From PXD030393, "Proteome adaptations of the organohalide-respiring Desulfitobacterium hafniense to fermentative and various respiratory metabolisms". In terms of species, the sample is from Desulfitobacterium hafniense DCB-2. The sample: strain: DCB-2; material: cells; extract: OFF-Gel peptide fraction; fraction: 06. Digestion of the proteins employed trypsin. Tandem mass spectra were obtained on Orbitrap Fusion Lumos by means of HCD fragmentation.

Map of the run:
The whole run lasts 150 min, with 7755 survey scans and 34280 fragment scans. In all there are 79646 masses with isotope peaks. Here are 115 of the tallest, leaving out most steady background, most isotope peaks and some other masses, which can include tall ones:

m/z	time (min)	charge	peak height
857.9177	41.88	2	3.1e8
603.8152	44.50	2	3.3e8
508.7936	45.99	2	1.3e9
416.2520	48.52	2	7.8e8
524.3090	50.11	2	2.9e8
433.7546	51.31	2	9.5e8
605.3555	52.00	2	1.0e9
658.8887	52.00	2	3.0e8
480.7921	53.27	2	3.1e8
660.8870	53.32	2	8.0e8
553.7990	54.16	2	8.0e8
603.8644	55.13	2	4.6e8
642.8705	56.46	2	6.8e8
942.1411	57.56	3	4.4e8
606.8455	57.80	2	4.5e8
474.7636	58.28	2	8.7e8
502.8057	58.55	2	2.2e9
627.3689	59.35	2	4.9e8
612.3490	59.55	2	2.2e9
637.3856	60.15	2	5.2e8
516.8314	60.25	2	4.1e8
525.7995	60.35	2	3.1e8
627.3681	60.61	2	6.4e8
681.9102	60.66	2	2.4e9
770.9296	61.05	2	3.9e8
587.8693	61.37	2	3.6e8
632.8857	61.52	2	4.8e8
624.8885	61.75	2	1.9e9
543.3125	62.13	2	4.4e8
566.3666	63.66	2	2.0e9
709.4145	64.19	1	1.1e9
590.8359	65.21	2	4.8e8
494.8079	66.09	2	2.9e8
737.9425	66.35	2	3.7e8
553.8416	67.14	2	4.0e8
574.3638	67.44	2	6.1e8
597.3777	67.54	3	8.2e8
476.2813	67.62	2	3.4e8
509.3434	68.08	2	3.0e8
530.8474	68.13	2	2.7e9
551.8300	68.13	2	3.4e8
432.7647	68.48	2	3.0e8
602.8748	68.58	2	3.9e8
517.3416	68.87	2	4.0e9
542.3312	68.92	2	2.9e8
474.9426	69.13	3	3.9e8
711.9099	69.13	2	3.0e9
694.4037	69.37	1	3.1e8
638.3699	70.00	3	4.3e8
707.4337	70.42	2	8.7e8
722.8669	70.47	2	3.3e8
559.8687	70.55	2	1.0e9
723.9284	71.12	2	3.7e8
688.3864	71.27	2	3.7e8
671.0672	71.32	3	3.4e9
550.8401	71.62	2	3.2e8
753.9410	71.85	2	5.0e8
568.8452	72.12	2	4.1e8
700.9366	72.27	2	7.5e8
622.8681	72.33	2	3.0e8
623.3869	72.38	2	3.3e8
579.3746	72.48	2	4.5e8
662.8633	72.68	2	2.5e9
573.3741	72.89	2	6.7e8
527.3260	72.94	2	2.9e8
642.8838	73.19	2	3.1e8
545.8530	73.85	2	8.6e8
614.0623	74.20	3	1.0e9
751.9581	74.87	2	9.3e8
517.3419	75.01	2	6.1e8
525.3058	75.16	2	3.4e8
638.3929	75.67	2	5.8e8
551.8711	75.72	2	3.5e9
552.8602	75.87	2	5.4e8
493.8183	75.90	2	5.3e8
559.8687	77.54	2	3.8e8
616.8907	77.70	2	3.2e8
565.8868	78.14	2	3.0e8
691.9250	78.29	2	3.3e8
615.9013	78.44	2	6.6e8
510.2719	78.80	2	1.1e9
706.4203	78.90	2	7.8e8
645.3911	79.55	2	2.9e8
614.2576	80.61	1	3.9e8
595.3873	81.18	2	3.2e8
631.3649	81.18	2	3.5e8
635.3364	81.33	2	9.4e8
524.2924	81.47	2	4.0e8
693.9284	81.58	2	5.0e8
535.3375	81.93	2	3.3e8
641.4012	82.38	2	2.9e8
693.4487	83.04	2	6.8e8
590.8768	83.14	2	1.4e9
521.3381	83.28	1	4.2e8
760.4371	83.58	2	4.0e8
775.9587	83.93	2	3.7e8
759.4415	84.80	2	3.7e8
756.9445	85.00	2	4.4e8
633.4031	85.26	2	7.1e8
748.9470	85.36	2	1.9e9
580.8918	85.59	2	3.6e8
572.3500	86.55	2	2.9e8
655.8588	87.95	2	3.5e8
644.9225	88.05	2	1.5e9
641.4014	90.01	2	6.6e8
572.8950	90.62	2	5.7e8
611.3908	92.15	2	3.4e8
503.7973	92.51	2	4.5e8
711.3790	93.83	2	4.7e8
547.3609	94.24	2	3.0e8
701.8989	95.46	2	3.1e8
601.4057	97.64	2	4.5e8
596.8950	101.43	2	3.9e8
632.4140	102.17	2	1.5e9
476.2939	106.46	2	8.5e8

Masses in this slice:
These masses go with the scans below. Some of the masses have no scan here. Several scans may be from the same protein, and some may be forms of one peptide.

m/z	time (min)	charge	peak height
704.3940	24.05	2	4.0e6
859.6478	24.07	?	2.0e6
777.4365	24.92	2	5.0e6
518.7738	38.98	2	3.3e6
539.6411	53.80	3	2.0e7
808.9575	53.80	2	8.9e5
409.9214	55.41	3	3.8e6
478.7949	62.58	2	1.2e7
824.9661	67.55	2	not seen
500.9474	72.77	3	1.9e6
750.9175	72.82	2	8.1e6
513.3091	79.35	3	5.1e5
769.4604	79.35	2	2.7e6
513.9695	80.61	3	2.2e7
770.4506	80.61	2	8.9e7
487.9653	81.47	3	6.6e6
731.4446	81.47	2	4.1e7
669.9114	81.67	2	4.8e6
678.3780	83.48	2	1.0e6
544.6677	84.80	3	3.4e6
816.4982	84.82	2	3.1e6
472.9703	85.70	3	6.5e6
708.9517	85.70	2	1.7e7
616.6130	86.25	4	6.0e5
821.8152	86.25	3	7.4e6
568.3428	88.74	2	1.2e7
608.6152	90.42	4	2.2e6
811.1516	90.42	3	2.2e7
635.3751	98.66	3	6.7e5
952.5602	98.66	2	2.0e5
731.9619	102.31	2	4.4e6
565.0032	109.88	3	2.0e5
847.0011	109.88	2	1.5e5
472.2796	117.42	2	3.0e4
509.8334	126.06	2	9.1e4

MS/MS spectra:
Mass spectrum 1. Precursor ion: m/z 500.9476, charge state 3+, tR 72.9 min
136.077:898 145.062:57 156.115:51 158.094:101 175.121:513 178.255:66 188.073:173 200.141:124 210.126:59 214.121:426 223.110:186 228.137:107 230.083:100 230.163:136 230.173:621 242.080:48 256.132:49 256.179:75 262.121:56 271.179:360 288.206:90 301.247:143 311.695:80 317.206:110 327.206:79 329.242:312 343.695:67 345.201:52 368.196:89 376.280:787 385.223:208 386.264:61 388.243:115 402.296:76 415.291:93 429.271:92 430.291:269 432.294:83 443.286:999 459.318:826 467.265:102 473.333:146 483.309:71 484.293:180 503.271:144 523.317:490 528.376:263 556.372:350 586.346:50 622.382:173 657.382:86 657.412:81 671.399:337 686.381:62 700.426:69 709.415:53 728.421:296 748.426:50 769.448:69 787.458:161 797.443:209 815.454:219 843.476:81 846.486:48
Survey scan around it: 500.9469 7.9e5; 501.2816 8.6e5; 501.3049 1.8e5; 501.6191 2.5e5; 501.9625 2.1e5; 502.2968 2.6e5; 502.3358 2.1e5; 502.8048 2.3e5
Identified fragments:
y1: 376.280
y2: 523.317
y3: 686.381
y3++: 343.695
b1: 329.242
b2: 443.286
b3: 556.372
b4: 671.399
b5: 728.421
b6: 815.454
y2-CH4SO: 459.318
y3-CH4SO: 622.382
y3-CH4SO++: 311.695
y4-CH4SO: 709.415
b6-H2O: 797.443
a1: 301.247
a2: 415.291
a3: 528.376
a5: 700.426
a6: 787.458
internal-GS: 145.062
internal-NI-CO: 200.141
internal-NI: 228.137
Y immonium: 136.077
tag ion: 230.173
Likeliest peptide: [+229.1629]-VNIN[+0.9840]GSYM[+15.9949]K[+229.1629]
Reliability: firm
From: IMP dehydrogenase (Dhaf_3214, B8G1I1)

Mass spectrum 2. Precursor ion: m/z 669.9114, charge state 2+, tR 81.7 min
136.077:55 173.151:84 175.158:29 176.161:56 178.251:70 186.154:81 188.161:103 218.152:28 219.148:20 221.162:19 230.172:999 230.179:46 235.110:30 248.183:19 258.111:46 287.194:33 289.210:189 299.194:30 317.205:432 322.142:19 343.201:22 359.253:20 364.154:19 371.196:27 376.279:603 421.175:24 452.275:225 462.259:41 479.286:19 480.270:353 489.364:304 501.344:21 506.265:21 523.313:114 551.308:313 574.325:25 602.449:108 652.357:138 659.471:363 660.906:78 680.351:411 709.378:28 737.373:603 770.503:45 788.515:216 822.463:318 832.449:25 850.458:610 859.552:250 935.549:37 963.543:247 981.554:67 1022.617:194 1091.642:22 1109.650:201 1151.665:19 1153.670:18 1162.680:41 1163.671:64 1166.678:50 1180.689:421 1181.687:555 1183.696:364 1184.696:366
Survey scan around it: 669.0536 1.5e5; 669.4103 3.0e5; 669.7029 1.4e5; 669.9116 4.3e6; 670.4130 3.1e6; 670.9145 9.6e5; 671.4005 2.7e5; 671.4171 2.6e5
Identified fragments:
y1: 376.279
y2: 489.364
y3: 602.449
y4: 659.471
y5: 788.515
y6: 859.552
y7: 1022.617
b1: 317.205
b2: 480.270
b3: 551.308
b4: 680.351
b5: 737.373
b6: 850.458
b7: 963.543
y1-NH3: 359.253
y5-H2O: 770.503
b2-H2O: 462.259
b6-H2O: 832.449
a1: 289.210
a2: 452.275
a3: 523.313
a4: 652.357
a5: 709.378
a6: 822.463
a7: 935.549
precursor-H2O++: 660.906
internal-YA: 235.110
internal-AEG: 258.111
internal-YAE: 364.154
internal-AEGL: 371.196
internal-YAEG: 421.175
Y immonium: 136.077
tag ion: 230.172
Likeliest peptide: [+229.1629]-SYAEGLIK[+229.1629]
Reliability: firm
From: ABC transporter related (Dhaf_2258, B8FSS8)

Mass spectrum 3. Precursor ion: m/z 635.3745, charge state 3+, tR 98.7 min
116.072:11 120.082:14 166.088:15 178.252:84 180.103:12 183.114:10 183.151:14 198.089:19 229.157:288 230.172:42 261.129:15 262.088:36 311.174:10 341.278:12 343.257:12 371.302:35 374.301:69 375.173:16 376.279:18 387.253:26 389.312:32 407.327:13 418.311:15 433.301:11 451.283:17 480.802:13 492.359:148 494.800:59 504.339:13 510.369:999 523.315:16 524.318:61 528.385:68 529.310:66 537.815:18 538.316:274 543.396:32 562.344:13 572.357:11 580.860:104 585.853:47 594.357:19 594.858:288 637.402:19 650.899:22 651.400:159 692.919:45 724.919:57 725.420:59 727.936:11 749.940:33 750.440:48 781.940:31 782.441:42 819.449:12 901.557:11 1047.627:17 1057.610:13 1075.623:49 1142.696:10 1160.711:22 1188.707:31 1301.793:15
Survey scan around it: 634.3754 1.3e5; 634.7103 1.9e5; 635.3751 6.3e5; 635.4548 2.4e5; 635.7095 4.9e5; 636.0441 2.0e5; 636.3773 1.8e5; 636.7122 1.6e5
Identified fragments:
y2: 229.157
b3++: 387.253
b4: 901.557
b4++: 451.283
b5++: 494.800
b6: 1075.623
b6++: 538.316
b7: 1188.707
b7++: 594.858
b8: 1301.793
b8++: 651.400
b9++: 724.919
b10++: 781.940
b6-H2O: 1057.610
b6-H2O++: 529.310
b7-H2O++: 585.853
a6: 1047.627
a7: 1160.711
internal-IM[+15.9949]N: 375.173
tag ion: 230.172
b9++ M+1: 725.420
b10++ M+1: 782.441
Likeliest peptide: [+229.1629]-K[+229.1629]GEQSSIIM[+15.9949]NIPL
Reliability: firm
From: IMP dehydrogenase (Dhaf_3214, B8G1I1)

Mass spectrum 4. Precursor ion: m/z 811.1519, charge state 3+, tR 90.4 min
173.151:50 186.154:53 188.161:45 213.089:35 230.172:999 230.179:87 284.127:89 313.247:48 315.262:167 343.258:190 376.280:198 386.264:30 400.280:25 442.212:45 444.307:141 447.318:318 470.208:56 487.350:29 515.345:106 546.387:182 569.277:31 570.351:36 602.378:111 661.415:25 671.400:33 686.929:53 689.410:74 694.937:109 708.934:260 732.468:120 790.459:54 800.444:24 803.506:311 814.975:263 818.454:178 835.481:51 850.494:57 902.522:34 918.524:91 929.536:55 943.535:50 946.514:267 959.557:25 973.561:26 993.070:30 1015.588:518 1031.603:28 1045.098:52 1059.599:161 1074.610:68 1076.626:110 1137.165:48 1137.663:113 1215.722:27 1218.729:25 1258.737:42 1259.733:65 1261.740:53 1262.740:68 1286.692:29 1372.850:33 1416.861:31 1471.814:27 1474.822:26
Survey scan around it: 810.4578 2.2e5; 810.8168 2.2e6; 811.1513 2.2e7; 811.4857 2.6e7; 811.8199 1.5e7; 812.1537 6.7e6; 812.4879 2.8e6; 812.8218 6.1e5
Identified fragments:
y1: 376.280
y2: 447.318
y3: 546.387
y4: 732.468
y5: 803.506
y7: 1015.588
y8: 1372.850
y8++: 686.929
y15++: 1045.098
b1: 343.258
b2: 444.307
b3: 515.345
b4: 602.378
b5: 689.410
b6: 818.454
b7: 946.514
b8: 1059.599
b9: 1416.861
b9++: 708.934
b11++: 814.975
b12++: 850.494
b13++: 943.535
b14++: 993.070
b5-H2O: 671.400
b6-H2O: 800.444
a1: 315.262
a3: 487.350
a5: 661.415
a6: 790.459
a7: 918.524
a8: 1031.603
internal-PD: 213.089
internal-PDA: 284.127
internal-PDAW: 470.208
internal-PDAWV: 569.277
internal-K[+229.1629]PD: 570.351
tag ion: 230.172
Likeliest peptide: [+229.1629]-ITASSEQLK[+229.1629]PDAWVAK[+229.1629]
Reliability: firm
From: Rhodanese domain protein (Dhaf_1513, B8FP40)

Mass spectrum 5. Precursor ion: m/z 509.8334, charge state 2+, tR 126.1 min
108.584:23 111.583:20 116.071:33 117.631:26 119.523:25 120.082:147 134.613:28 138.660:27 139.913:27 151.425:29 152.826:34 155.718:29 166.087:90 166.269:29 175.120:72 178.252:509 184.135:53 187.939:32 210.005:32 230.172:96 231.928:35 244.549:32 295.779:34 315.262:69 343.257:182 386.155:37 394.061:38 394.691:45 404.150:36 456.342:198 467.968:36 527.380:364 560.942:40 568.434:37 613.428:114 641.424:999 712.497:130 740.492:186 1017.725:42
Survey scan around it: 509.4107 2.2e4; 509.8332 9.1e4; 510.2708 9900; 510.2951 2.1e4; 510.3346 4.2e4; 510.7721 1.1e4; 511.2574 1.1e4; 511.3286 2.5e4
Identified fragments:
y1: 166.087
b1: 343.257
b2: 456.342
b3: 527.380
b4: 641.424
b5: 740.492
a1: 315.262
a4: 613.428
a5: 712.497
F immonium: 120.082
tag ion: 230.172
Likeliest peptide: [+229.1629]-LIANVLF
Reliability: firm
From: Proton-translocating NADH-quinone oxidoreductase, chain M (Dhaf_3742, B8FRJ8)

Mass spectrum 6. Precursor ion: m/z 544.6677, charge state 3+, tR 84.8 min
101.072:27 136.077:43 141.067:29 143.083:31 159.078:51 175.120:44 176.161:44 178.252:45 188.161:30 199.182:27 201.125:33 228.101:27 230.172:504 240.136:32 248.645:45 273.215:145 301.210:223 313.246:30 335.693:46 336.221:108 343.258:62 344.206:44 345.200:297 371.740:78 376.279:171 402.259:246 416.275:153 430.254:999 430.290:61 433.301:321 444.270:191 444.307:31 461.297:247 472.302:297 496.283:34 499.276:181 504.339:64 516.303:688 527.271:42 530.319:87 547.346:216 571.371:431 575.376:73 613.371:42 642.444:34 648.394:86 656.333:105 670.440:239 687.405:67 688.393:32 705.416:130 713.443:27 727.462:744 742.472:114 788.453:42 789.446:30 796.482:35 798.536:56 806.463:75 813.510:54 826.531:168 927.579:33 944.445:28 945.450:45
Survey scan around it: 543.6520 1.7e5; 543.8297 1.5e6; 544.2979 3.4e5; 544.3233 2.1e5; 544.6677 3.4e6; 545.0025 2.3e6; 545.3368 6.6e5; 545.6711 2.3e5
Identified fragments:
y1: 376.279
y2: 433.301
y3: 547.346
y4: 648.394
y5: 705.416
y6: 806.463
b1: 343.258
b2: 472.302
b3: 571.371
b4: 670.440
b5: 727.462
b6: 826.531
b7: 927.579
y2-NH3: 416.275
y3-NH3: 530.319
y5-H2O: 687.405
y5-NH3: 688.393
y5-H2O++: 344.206
y6-H2O: 788.453
y7-H2O++: 444.270
a2: 444.307
a4: 642.444
a6: 798.536
internal-TG-H2O: 141.067
internal-TG: 159.078
internal-VT: 201.125
tag ion: 230.172
Likeliest peptide: [+229.1629]-LEVVGVTGTNGK[+229.1629]
Reliability: firm
From: UDP-N-acetylmuramoyl-L-alanyl-D-glutamate--2,6-diaminopimelate ligase (murE, B8FT61)

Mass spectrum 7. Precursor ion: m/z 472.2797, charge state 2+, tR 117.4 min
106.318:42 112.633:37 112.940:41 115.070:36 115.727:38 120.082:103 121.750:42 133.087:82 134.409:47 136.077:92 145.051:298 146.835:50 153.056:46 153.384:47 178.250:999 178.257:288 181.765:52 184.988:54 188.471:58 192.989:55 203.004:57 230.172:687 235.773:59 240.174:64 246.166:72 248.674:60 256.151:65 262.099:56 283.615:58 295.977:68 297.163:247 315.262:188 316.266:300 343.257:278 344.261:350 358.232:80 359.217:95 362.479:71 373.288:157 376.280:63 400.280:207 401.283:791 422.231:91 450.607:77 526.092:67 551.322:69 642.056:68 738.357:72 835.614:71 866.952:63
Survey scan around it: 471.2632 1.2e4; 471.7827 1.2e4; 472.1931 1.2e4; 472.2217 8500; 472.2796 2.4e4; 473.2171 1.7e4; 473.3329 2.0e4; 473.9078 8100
Identified fragments: -
Likeliest peptide: unassigned

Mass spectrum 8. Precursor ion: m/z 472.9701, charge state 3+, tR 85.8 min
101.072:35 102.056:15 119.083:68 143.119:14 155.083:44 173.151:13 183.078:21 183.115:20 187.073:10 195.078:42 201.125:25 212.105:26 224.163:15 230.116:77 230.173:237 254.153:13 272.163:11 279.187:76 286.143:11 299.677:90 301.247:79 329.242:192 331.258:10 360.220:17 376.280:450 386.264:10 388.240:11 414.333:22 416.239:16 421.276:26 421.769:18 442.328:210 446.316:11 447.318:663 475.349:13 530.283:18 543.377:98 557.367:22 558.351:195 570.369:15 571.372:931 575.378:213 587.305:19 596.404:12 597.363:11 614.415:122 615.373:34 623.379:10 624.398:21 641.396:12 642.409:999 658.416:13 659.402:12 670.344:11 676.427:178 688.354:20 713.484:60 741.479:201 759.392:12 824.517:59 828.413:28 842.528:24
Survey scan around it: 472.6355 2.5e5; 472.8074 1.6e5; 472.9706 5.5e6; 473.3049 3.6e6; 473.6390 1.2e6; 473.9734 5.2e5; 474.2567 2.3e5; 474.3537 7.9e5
Identified fragments:
y1: 376.280
y2: 447.318
y2++: 224.163
y3: 575.378
y4: 676.427
b1: 329.242
b2: 442.328
b3: 571.372
b4: 642.409
b5: 741.479
b6: 842.528
y3-H2O: 557.367
y3-NH3: 558.351
y4-H2O: 658.416
y4-NH3: 659.402
b4-H2O: 624.398
b6-H2O: 824.517
a1: 301.247
a2: 414.333
a3: 543.377
a4: 614.415
a5: 713.484
internal-VT-H2O: 183.115
internal-VT: 201.125
internal-TQ-H2O: 212.105
internal-TQ: 230.116
internal-AVT-H2O: 254.153
internal-AVT: 272.163
Q immonium: 101.072
E immonium: 102.056
tag ion: 230.173
Likeliest peptide: [+229.1629]-VLEAVTQAK[+229.1629]
Reliability: firm
From: Proton-translocating NADH-quinone oxidoreductase, chain M (Dhaf_3742, B8FRJ8)

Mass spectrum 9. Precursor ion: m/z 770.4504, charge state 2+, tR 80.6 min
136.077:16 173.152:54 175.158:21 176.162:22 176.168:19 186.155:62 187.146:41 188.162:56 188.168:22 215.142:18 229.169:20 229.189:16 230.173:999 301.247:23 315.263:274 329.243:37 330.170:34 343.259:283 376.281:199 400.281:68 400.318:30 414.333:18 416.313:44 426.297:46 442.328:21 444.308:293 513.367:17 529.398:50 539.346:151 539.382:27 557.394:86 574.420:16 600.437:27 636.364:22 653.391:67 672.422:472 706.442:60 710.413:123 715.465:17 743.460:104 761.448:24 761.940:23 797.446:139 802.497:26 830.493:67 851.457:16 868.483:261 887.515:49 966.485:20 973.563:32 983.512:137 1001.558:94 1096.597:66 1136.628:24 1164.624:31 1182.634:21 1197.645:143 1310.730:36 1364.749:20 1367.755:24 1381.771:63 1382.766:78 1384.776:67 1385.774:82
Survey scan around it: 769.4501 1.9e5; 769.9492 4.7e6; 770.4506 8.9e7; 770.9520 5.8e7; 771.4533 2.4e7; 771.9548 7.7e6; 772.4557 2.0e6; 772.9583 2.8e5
Identified fragments:
y1: 376.281
y2: 539.346
y3: 653.391
y4: 710.413
y5: 797.446
y6: 868.483
y7: 983.512
y8: 1096.597
y9: 1197.645
b1: 343.259
b2: 444.308
b3: 557.394
b4: 672.422
b5: 743.460
b6: 830.493
b7: 887.515
b8: 1001.558
b9: 1164.624
y3-NH3: 636.364
y6-NH3: 851.457
y7-NH3: 966.485
b2-H2O: 426.297
b3-H2O: 539.382
a1: 315.263
a2: 416.313
a3: 529.398
a5: 715.465
a6: 802.497
a8: 973.563
a9: 1136.628
precursor-H2O++: 761.448
precursor-NH3++: 761.940
internal-TI-CO: 187.146
internal-TI: 215.142
internal-TID: 330.170
Y immonium: 136.077
tag ion: 230.173
Likeliest peptide: [+229.1629]-ITIDASGNYK[+229.1629]
Reliability: firm
From: Rhodanese domain protein (Dhaf_1513, B8FP40)

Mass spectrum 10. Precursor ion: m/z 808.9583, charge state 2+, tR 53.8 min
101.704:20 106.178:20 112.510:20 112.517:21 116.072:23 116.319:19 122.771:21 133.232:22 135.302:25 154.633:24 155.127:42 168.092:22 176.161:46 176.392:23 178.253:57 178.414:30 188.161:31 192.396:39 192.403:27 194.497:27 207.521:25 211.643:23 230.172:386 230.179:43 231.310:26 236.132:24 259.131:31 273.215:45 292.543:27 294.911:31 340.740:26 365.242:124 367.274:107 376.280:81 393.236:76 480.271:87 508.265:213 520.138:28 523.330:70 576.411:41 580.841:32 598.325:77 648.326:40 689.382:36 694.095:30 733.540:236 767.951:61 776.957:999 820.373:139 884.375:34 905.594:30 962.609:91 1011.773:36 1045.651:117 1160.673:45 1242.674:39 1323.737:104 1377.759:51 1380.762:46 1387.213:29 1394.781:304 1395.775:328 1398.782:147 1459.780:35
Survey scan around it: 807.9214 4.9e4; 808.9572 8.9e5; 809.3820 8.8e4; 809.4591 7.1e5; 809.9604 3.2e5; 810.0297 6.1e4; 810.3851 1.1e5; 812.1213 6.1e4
Identified fragments:
y1: 376.280
y2: 733.540
y4: 905.594
y5: 962.609
b1: 393.236
b2: 508.265
b6: 884.375
y6-CH4SO: 1045.651
y7-CH4SO: 1160.673
b4-CH4SO: 648.326
b6-CH4SO: 820.373
a1: 365.242
a2: 480.271
precursor-CH4SO++: 776.957
tag ion: 230.172
Likeliest peptide: [+229.1629]-YDM[+15.9949]GGDK[+229.1629]K[+229.1629]
Reliability: firm
From: IMP dehydrogenase (Dhaf_3214, B8G1I1)

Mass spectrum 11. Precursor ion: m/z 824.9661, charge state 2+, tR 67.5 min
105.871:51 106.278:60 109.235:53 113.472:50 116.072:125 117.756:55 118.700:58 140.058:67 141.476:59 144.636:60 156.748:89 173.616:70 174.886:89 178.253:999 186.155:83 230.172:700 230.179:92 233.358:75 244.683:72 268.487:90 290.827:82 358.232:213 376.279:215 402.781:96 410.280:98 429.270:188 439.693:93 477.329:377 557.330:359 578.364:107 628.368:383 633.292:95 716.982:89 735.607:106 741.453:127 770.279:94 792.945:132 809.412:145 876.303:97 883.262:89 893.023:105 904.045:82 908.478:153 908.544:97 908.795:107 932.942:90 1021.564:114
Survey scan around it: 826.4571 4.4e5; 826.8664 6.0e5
Identified fragments:
y1: 376.279
y2: 477.329
y5: 809.412
y6: 908.478
y7: 1021.564
b1: 358.232
b2: 429.270
b4: 557.330
b5: 628.368
b6: 741.453
tag ion: 230.172
Likeliest peptide: [+229.1629]-QAGAAIVC[+57.0215]GDTK[+229.1629]
Reliability: firm
From: Hydrogenase expression/formation protein HypE (Dhaf_3633, B8FQW3)

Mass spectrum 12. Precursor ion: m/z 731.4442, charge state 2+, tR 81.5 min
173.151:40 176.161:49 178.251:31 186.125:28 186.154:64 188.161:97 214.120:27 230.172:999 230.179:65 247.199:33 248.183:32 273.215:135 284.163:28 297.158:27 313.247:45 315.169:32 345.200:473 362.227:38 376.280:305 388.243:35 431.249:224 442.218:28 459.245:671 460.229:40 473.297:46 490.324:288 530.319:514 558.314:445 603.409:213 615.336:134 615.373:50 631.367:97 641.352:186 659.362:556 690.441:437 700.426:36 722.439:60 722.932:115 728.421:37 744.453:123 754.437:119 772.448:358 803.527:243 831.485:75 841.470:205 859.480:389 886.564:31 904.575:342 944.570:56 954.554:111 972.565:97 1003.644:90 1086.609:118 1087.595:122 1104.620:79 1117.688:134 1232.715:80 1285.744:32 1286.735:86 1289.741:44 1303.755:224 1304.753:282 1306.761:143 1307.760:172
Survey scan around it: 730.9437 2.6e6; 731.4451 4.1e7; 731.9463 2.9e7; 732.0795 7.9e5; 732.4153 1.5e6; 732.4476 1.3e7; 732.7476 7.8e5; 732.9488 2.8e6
Identified fragments:
y1: 376.280
y2: 490.324
y3: 603.409
y4: 690.441
y5: 803.527
y6: 904.575
y7: 1003.644
y8: 1117.688
b1: 345.200
b2: 459.245
b3: 558.314
b4: 659.362
b5: 772.448
b6: 859.480
b7: 972.565
b8: 1086.609
y2-NH3: 473.297
y6-H2O: 886.564
b2-NH3: 442.218
b4-H2O: 641.352
b5-H2O: 754.437
b6-H2O: 841.470
b7-H2O: 954.554
a2: 431.249
a3: 530.319
a4: 631.367
a5: 744.453
a6: 831.485
a7: 944.570
precursor-H2O++: 722.439
precursor-NH3++: 722.932
internal-NV-CO: 186.125
internal-NV: 214.120
internal-NVT-H2O: 297.158
internal-NVT: 315.169
tag ion: 230.172
Likeliest peptide: [+229.1629]-DNVTLSLNK[+229.1629]
Reliability: firm
From: IMP dehydrogenase (Dhaf_3214, B8G1I1)

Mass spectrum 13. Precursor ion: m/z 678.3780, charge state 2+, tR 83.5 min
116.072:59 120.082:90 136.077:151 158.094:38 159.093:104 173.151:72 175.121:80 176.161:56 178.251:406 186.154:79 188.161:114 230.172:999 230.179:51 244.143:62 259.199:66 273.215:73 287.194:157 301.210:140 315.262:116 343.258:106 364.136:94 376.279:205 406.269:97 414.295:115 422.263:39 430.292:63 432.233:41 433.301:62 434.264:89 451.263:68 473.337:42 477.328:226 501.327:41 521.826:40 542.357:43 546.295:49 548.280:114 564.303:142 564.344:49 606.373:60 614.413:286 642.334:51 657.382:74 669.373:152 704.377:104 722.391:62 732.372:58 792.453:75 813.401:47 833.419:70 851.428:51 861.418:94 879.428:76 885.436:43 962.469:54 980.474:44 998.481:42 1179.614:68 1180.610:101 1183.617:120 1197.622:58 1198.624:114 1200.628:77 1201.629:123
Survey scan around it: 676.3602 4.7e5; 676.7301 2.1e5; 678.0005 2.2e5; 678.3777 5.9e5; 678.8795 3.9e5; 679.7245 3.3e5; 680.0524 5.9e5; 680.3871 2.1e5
Identified fragments: -
Likeliest peptide: unassigned

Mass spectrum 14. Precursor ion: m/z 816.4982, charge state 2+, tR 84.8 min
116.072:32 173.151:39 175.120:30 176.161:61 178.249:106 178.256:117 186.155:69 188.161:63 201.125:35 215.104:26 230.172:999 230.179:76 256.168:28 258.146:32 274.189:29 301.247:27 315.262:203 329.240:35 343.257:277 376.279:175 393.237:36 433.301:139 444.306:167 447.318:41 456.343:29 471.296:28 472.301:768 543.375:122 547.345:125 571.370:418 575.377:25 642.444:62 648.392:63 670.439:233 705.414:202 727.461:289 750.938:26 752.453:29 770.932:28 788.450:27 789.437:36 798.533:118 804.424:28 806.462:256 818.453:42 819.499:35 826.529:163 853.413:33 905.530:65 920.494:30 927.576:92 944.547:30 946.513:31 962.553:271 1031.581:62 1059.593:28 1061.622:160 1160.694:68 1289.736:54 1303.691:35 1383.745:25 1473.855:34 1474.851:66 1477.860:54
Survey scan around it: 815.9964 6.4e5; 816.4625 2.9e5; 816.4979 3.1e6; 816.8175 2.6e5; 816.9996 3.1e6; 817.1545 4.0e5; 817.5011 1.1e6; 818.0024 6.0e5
The same neutral mass as scan 6, at another charge and at about the same time. Shared peaks include scan 6's b6, b7, y1, y2, y3, y4, y5 and y6.
Identified fragments:
y1: 376.279
y2: 433.301
y3: 547.345
y4: 648.392
y5: 705.414
y6: 806.462
y7: 905.530
y8: 962.553
y9: 1061.622
y10: 1160.694
y11: 1289.736
b1: 343.257
b2: 472.301
b3: 571.370
b4: 670.439
b5: 727.461
b6: 826.529
b7: 927.576
y6-H2O: 788.450
y6-NH3: 789.437
y8-H2O: 944.547
a1: 315.262
a2: 444.306
a3: 543.375
a4: 642.444
a6: 798.533
internal-VT: 201.125
internal-VVG: 256.168
internal-GVT: 258.146
tag ion: 230.172
Likeliest peptide: [+229.1629]-LEVVGVTGTNGK[+229.1629]
Reliability: firm
From: UDP-N-acetylmuramoyl-L-alanyl-D-glutamate--2,6-diaminopimelate ligase (murE, B8FT61)

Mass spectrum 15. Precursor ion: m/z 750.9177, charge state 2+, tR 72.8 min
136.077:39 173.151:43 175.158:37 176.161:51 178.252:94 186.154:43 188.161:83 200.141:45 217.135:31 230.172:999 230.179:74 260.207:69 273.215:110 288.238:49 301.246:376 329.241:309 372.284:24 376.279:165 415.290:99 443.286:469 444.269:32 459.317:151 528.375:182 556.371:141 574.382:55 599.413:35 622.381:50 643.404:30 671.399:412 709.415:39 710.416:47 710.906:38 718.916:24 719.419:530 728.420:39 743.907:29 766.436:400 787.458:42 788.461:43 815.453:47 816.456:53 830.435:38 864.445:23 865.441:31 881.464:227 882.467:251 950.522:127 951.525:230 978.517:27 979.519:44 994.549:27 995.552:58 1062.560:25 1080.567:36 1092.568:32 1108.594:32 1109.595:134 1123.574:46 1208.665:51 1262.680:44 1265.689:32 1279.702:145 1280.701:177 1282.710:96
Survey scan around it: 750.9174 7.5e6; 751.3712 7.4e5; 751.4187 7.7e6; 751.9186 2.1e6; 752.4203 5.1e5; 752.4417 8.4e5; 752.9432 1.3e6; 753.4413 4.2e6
Same neutral mass as scan 1, at another charge and at about the same time. Recurring here: scan 1's b1, b2, b3, b4, b5, b6 and y1.
Identified fragments:
y1: 376.279
y5: 830.435
b1: 329.241
b2: 443.286
b3: 556.371
b4: 671.399
b5: 728.420
b6: 815.453
b7: 978.517
y2-CH4SO: 459.317
y3-CH4SO: 622.381
y4-CH4SO: 709.415
y5-CH4SO: 766.436
y6-CH4SO: 881.464
y7-CH4SO: 994.549
y8-CH4SO: 1108.594
b5-H2O: 710.416
a1: 301.246
a2: 415.290
a3: 528.375
a4: 643.404
a6: 787.458
a7: 950.522
precursor-CH4SO++: 718.916
Y immonium: 136.077
tag ion: 230.172
y6-CH4SO M+1: 882.467
Likeliest peptide: [+229.1629]-VNIN[+0.9840]GSYM[+15.9949]K[+229.1629]
Reliability: firm
From: IMP dehydrogenase (Dhaf_3214, B8G1I1)

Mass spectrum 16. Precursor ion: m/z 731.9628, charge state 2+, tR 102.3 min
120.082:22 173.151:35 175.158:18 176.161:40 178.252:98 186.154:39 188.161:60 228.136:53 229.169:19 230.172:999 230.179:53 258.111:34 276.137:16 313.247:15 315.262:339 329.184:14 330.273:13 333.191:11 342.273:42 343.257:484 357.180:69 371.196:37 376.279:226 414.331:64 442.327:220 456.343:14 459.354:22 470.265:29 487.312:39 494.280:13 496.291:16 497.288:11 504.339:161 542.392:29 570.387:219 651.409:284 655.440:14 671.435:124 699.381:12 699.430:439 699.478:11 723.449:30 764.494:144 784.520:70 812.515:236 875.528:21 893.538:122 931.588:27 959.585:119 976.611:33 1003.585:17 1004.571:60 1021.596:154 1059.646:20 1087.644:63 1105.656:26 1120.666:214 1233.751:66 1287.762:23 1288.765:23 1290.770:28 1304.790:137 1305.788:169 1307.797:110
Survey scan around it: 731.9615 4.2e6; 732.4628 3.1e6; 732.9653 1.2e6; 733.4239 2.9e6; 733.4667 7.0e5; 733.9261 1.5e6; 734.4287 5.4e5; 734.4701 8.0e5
Identified fragments:
y1: 376.279
y2: 504.339
y3: 651.409
y4: 764.494
y5: 893.538
y6: 1021.596
y7: 1120.666
b1: 343.257
b2: 442.327
b3: 570.387
b4: 699.430
b5: 812.515
b6: 959.585
b7: 1087.644
y2-NH3: 487.312
y5-H2O: 875.528
y6-H2O: 1003.585
y6-NH3: 1004.571
a1: 315.262
a2: 414.331
a3: 542.392
a4: 671.435
a5: 784.520
a6: 931.588
a7: 1059.646
precursor-NH3++: 723.449
internal-VQ: 228.136
internal-QE: 258.111
internal-FQ: 276.137
internal-VQE: 357.180
internal-QEI: 371.196
internal-VQEI: 470.265
F immonium: 120.082
tag ion: 230.172
Likeliest peptide: [+229.1629]-LVQEIFQK[+229.1629]
Reliability: tentative
Could also be: [+229.1629]-IVQEIFQK[+229.1629], tentative
From: Hydrogenase expression/formation protein HypE (Dhaf_3633, B8FQW3)

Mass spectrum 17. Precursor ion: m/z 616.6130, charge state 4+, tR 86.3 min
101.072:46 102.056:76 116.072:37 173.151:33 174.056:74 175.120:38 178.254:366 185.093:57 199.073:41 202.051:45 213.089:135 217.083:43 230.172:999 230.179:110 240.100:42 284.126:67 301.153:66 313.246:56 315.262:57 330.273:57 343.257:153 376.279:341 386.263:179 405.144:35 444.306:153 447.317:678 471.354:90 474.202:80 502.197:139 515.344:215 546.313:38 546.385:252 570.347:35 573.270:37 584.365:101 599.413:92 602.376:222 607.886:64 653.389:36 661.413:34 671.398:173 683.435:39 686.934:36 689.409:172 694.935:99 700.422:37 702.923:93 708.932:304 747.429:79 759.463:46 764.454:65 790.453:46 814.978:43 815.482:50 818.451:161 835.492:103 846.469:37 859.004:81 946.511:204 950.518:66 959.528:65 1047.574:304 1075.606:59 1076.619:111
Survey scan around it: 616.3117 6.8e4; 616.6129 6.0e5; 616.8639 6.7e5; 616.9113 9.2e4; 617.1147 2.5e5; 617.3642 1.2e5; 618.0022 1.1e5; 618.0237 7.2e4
Compared with scan 4, the neutral mass is about 31.99 Da heavier. The peaks in common include scan 4's b5, b6, b7, b9++, b11++, y1, y2 and y3. Shifted by that mass, divided by the ion's charge: that scan's b13++ to 959.528, y4 to 764.454, y5 to 835.492, y7 to 1047.574, y8++ to 702.923.
Identified fragments:
y1: 376.279
y2: 447.317
y3: 546.385
y4: 764.454
y5: 835.492
y6: 950.518
y7: 1047.574
y8++: 702.923
y9++: 759.463
b1: 343.257
b2: 444.306
b3: 515.344
b4: 602.376
b5: 689.409
b6: 818.451
b7: 946.511
b9++: 708.932
b11++: 814.978
b13++: 959.528
y4-NH3: 747.429
b4-H2O: 584.365
b5-H2O: 671.398
b9-NH3++: 700.422
a1: 315.262
a5: 661.413
a6: 790.453
internal-PD-CO: 185.093
internal-SE-H2O: 199.073
internal-PD: 213.089
internal-SE: 217.083
internal-PDA: 284.126
internal-DAW[+31.9898]: 405.144
internal-LK[+229.1629]: 471.354
internal-PDAW[+31.9898]: 502.197
internal-K[+229.1629]PD: 570.347
internal-QLK[+229.1629]: 599.413
internal-LK[+229.1629]PD: 683.435
Q immonium: 101.072
E immonium: 102.056
tag ion: 230.172
b11++ M+1: 815.482
Likeliest peptide: [+229.1629]-ITASSEQLK[+229.1629]PDAW[+31.9898]VAK[+229.1629]
Reliability: good
From: Rhodanese domain protein (Dhaf_1513, B8FP40)

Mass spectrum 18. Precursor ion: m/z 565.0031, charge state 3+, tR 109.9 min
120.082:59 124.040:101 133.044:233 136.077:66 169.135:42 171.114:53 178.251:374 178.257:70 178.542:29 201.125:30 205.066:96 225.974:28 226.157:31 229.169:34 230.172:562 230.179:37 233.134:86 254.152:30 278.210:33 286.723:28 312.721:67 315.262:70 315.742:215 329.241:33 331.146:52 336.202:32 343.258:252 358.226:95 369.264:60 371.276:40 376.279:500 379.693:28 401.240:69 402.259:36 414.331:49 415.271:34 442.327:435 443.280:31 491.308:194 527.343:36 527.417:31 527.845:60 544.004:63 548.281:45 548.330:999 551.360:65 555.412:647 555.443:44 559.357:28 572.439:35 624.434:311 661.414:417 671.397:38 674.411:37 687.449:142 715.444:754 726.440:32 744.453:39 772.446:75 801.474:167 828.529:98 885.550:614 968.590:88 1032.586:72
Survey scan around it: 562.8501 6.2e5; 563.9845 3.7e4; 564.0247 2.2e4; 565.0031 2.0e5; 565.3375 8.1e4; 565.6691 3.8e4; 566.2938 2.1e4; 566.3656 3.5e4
Identified fragments:
y1: 376.279
y2: 491.308
y3: 548.330
y4: 661.414
b1: 343.258
b2: 442.327
b3: 555.412
b4: 715.444
b5: 828.529
b6: 885.550
b7: 1032.586
y5-CH4SO: 744.453
y6-CH4SO: 801.474
b7-CH4SO: 968.590
a1: 315.262
a2: 414.331
a3: 527.417
a4: 687.449
internal-LG: 171.114
internal-GM[+15.9949]: 205.066
internal-C[+57.0215]LG: 331.146
C(cam) immonium: 133.044
tag ion: 230.172
Likeliest peptide: [+229.1629]-LVLC[+57.0215]LGM[+15.9949]LGDK[+229.1629]
Reliability: firm
From: tetrahydrofolate synthase (Dhaf_4360, B8FVG3)

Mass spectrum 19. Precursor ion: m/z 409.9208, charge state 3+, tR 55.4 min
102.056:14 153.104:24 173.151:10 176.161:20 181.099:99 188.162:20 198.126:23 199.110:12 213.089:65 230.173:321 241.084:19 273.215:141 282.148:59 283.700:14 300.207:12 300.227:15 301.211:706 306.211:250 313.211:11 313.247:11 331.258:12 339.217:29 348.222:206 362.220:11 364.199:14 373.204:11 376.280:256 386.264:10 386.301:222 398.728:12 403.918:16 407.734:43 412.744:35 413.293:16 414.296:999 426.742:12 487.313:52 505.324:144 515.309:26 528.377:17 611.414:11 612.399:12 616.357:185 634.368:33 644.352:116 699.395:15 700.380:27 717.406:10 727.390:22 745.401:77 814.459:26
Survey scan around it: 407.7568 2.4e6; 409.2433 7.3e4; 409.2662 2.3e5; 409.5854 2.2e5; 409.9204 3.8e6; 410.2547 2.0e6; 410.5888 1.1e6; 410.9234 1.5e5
Identified fragments:
y1: 376.280
y2: 505.324
y4: 717.406
y2-H2O: 487.313
y4-H2O: 699.395
y4-NH3: 700.380
precursor-H2O+++: 403.918
E immonium: 102.056
Likeliest peptide: [+229.1629]-LPAPDEK[+229.1629]
Reliability: tentative
Could also be: [+229.1629]-LAPPDEK[+229.1629], speculative
From: Glycogen phosphorylase, muscle form (PYGM, P00489, Oryctolagus cuniculus), a common contaminant, if the peptide is right

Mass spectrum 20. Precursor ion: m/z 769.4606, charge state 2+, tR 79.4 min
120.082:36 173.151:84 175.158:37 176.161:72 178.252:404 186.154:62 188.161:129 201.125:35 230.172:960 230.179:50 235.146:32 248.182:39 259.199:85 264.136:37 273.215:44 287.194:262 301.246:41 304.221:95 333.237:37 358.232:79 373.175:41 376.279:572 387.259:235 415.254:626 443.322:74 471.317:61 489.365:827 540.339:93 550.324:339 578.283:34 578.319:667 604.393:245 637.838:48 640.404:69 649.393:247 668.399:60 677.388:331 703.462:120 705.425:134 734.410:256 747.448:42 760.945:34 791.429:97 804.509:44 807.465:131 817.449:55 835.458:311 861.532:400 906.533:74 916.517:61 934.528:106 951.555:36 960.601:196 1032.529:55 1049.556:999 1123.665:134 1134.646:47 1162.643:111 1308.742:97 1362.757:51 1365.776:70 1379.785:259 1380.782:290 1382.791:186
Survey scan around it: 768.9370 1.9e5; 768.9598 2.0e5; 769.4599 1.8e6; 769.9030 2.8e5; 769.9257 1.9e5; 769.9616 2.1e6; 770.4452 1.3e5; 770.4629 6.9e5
Identified fragments:
y1: 376.279
y2: 489.365
y3: 604.393
y4: 703.462
y5: 804.509
y6: 861.532
y7: 960.601
y8: 1123.665
b1: 287.194
b2: 415.254
b3: 578.319
b4: 677.388
b5: 734.410
b6: 835.458
b7: 934.528
b8: 1049.556
b9: 1162.643
b6-H2O: 817.449
b7-H2O: 916.517
b8-NH3: 1032.529
a1: 259.199
a2: 387.259
a3: 550.324
a4: 649.393
a6: 807.465
a7: 906.533
a9: 1134.646
precursor-NH3++: 760.945
internal-TV: 201.125
internal-GTVD: 373.175
tag ion: 230.172
Likeliest peptide: [+229.1629]-GQYVGTVDIK[+229.1629]
Reliability: firm
From: ABC transporter related (Dhaf_2258, B8FSS8)

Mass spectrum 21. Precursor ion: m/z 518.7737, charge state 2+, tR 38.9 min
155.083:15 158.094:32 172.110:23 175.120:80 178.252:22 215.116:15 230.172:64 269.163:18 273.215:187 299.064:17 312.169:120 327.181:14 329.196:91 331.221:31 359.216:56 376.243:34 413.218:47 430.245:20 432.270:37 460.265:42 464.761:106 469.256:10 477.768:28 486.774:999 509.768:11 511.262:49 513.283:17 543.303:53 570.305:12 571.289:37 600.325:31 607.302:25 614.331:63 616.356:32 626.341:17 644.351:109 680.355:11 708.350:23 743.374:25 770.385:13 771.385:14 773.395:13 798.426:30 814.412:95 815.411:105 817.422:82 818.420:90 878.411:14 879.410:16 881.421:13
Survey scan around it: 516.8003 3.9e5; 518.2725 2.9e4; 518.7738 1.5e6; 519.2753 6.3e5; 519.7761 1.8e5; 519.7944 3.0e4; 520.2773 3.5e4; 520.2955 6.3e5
Identified fragments:
y1: 175.120
y3: 329.196
y4: 430.245
b1: 359.216
b2: 460.265
b3: 607.302
b4: 708.350
y1-NH3: 158.094
y2-NH3: 215.116
y3-NH3: 312.169
y4-NH3: 413.218
y5-CH4SO: 513.283
y6-CH4SO: 614.331
b3-CH4SO: 543.303
b4-CH4SO: 644.351
b6-CH4SO: 798.426
a1: 331.221
a2: 432.270
a4: 680.355
precursor-CH4SO++: 486.774
precursor-H2O++: 509.768
tag ion: 230.172
Likeliest peptide: [+229.1629]-ETM[+15.9949]TPGR
Reliability: firm
From: ABC transporter related (Dhaf_2258, B8FSS8)

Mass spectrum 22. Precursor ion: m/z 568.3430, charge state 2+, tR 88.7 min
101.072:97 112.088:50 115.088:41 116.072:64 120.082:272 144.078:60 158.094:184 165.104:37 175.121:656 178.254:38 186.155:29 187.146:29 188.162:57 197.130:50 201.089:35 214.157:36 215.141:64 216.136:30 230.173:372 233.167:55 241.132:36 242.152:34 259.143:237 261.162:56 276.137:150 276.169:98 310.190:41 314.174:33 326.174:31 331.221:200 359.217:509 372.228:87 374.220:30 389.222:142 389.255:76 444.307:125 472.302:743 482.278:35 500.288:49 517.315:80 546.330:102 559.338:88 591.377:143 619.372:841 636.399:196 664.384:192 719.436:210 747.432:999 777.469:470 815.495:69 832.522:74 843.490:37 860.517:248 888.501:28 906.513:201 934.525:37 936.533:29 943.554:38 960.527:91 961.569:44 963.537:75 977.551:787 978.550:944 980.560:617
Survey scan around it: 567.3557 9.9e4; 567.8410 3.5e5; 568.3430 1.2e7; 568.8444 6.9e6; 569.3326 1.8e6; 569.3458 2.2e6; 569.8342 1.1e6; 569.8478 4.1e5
Identified fragments:
y1: 175.121
y2: 276.169
y3: 389.255
y4: 517.315
y5: 664.384
y6: 777.469
b1: 359.217
b2: 472.302
b3: 619.372
b4: 747.432
b5: 860.517
b6: 961.569
y1-NH3: 158.094
y2-NH3: 259.143
y3-NH3: 372.228
y4-NH3: 500.288
b5-NH3: 843.490
b6-H2O: 943.554
a1: 331.221
a2: 444.307
a3: 591.377
a4: 719.436
a5: 832.522
precursor-H2O++: 559.338
internal-LT-CO: 187.146
internal-LT-H2O: 197.130
internal-QL-CO: 214.157
internal-LT: 215.141
internal-LF-CO: 233.167
internal-QL: 242.152
internal-LF: 261.162
internal-FQ: 276.137
internal-LFQ: 389.222
Q immonium: 101.072
R-NH3 immonium: 112.088
F immonium: 120.082
tag ion: 230.173
Likeliest peptide: [+229.1629]-ELFQLTR
Reliability: firm
From: Anti-sigma factor antagonist (Dhaf_4431, B8FVN4)

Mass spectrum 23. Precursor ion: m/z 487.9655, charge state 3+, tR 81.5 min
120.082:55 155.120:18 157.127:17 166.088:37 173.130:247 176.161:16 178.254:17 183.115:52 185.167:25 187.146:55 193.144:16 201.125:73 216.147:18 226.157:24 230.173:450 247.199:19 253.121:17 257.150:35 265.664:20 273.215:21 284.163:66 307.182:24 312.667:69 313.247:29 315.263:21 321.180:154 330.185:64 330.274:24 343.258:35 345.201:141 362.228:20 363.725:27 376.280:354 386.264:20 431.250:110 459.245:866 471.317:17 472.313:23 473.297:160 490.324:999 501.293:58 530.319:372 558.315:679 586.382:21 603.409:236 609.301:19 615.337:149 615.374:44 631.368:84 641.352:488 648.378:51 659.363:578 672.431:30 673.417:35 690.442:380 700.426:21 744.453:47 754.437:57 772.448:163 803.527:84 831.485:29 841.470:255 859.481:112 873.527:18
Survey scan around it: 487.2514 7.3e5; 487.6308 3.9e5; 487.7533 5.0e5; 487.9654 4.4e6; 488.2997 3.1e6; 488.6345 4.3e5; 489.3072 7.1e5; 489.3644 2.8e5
Same neutral mass as scan 12, in a different charge state and at about the same time. Recurring here: scan 12's b4, b5, b6, y1, y2, y3, y4 and y5.
Identified fragments:
y1: 376.280
y2: 490.324
y3: 603.409
y4: 690.442
y5: 803.527
b1: 345.201
b2: 459.245
b3: 558.315
b4: 659.363
b5: 772.448
b6: 859.481
y2-H2O: 472.313
y2-NH3: 473.297
y3-NH3: 586.382
y4-H2O: 672.431
y4-NH3: 673.417
b4-H2O: 641.352
b5-H2O: 754.437
b6-H2O: 841.470
a2: 431.250
a3: 530.319
a4: 631.368
a5: 744.453
a6: 831.485
internal-VT-CO: 173.130
internal-VT-H2O: 183.115
internal-VT: 201.125
tag ion: 230.173
Likeliest peptide: [+229.1629]-DNVTLSLNK[+229.1629]
Reliability: firm
From: IMP dehydrogenase (Dhaf_3214, B8G1I1)

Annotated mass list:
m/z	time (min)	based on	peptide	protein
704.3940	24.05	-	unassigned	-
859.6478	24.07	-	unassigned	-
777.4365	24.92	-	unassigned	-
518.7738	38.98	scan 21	[+229.1629]-ETM[+15.9949]TPGR	ABC transporter related (B8FSS8)
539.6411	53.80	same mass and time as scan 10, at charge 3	[+229.1629]-YDM[+15.9949]GGDK[+229.1629]K[+229.1629]	IMP dehydrogenase (B8G1I1)
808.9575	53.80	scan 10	[+229.1629]-YDM[+15.9949]GGDK[+229.1629]K[+229.1629]	IMP dehydrogenase (B8G1I1)
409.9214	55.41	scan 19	[+229.1629]-LPAPDEK[+229.1629] (uncertain)	PYGM of Oryctolagus cuniculus, a contaminant, if the peptide is right
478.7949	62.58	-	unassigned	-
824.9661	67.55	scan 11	[+229.1629]-QAGAAIVC[+57.0215]GDTK[+229.1629]	Hydrogenase expression/formation protein HypE (B8FQW3)
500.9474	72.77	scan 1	[+229.1629]-VNIN[+0.9840]GSYM[+15.9949]K[+229.1629]	IMP dehydrogenase (B8G1I1)
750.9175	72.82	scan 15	[+229.1629]-VNIN[+0.9840]GSYM[+15.9949]K[+229.1629]	IMP dehydrogenase (B8G1I1)
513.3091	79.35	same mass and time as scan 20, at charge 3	[+229.1629]-GQYVGTVDIK[+229.1629]	ABC transporter related (B8FSS8)
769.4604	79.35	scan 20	[+229.1629]-GQYVGTVDIK[+229.1629]	ABC transporter related (B8FSS8)
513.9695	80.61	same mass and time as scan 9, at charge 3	[+229.1629]-ITIDASGNYK[+229.1629]	Rhodanese domain protein (B8FP40)
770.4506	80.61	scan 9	[+229.1629]-ITIDASGNYK[+229.1629]	Rhodanese domain protein (B8FP40)
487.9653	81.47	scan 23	[+229.1629]-DNVTLSLNK[+229.1629]	IMP dehydrogenase (B8G1I1)
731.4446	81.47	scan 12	[+229.1629]-DNVTLSLNK[+229.1629]	IMP dehydrogenase (B8G1I1)
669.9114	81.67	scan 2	[+229.1629]-SYAEGLIK[+229.1629]	ABC transporter related (B8FSS8)
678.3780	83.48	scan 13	unassigned	-
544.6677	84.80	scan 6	[+229.1629]-LEVVGVTGTNGK[+229.1629]	murE
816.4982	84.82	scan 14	[+229.1629]-LEVVGVTGTNGK[+229.1629]	murE
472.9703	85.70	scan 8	[+229.1629]-VLEAVTQAK[+229.1629]	Proton-translocating NADH-quinone oxidoreductase, chain M (B8FRJ8)
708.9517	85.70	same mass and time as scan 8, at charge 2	[+229.1629]-VLEAVTQAK[+229.1629]	Proton-translocating NADH-quinone oxidoreductase, chain M (B8FRJ8)
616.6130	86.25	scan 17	[+229.1629]-ITASSEQLK[+229.1629]PDAW[+31.9898]VAK[+229.1629]	Rhodanese domain protein (B8FP40)
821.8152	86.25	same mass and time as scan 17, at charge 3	[+229.1629]-ITASSEQLK[+229.1629]PDAW[+31.9898]VAK[+229.1629]	Rhodanese domain protein (B8FP40)
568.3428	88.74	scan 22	[+229.1629]-ELFQLTR	Anti-sigma factor antagonist (B8FVN4)
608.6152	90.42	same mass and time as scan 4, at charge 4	[+229.1629]-ITASSEQLK[+229.1629]PDAWVAK[+229.1629]	Rhodanese domain protein (B8FP40)
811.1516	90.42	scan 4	[+229.1629]-ITASSEQLK[+229.1629]PDAWVAK[+229.1629]	Rhodanese domain protein (B8FP40)
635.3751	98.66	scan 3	[+229.1629]-K[+229.1629]GEQSSIIM[+15.9949]NIPL	IMP dehydrogenase (B8G1I1)
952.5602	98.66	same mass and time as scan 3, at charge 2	[+229.1629]-K[+229.1629]GEQSSIIM[+15.9949]NIPL	IMP dehydrogenase (B8G1I1)
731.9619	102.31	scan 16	[+229.1629]-LVQEIFQK[+229.1629] (I or L uncertain)	Hydrogenase expression/formation protein HypE (B8FQW3)
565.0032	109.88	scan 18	[+229.1629]-LVLC[+57.0215]LGM[+15.9949]LGDK[+229.1629]	tetrahydrofolate synthase (B8FVG3)
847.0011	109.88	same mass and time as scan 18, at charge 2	[+229.1629]-LVLC[+57.0215]LGM[+15.9949]LGDK[+229.1629]	tetrahydrofolate synthase (B8FVG3)
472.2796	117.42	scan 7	unassigned	-
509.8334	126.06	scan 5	[+229.1629]-LIANVLF	Proton-translocating NADH-quinone oxidoreductase, chain M (B8FRJ8)

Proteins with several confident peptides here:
- Scans 1, 3, 10, 12, 15 and 23: 4 peptides of IMP dehydrogenase (Dhaf_3214, B8G1I1). These scans cover residues 42-54, 395-403, 419-426 and 445-453 of its 503 residues.
- Scans 2, 20 and 21: 3 peptides of ABC transporter related (Dhaf_2258, B8FSS8). These scans cover residues 217-226, 249-255 and 381-388 of its 514 residues.
- Scans 4, 9 and 17: 2 peptides of Rhodanese domain protein (Dhaf_1513, B8FP40). These scans cover residues 181-196 and 287-296 of its 298 residues.
- Scans 5 and 8: 2 peptides of Proton-translocating NADH-quinone oxidoreductase, chain M (Dhaf_3742, B8FRJ8). These scans cover residues 446-452 and 506-514 of its 519 residues.
- Scans 11 and 16: 2 peptides of Hydrogenase expression/formation protein HypE (Dhaf_3633, B8FQW3). These scans cover residues 18-25 and 116-127 of its 330 residues.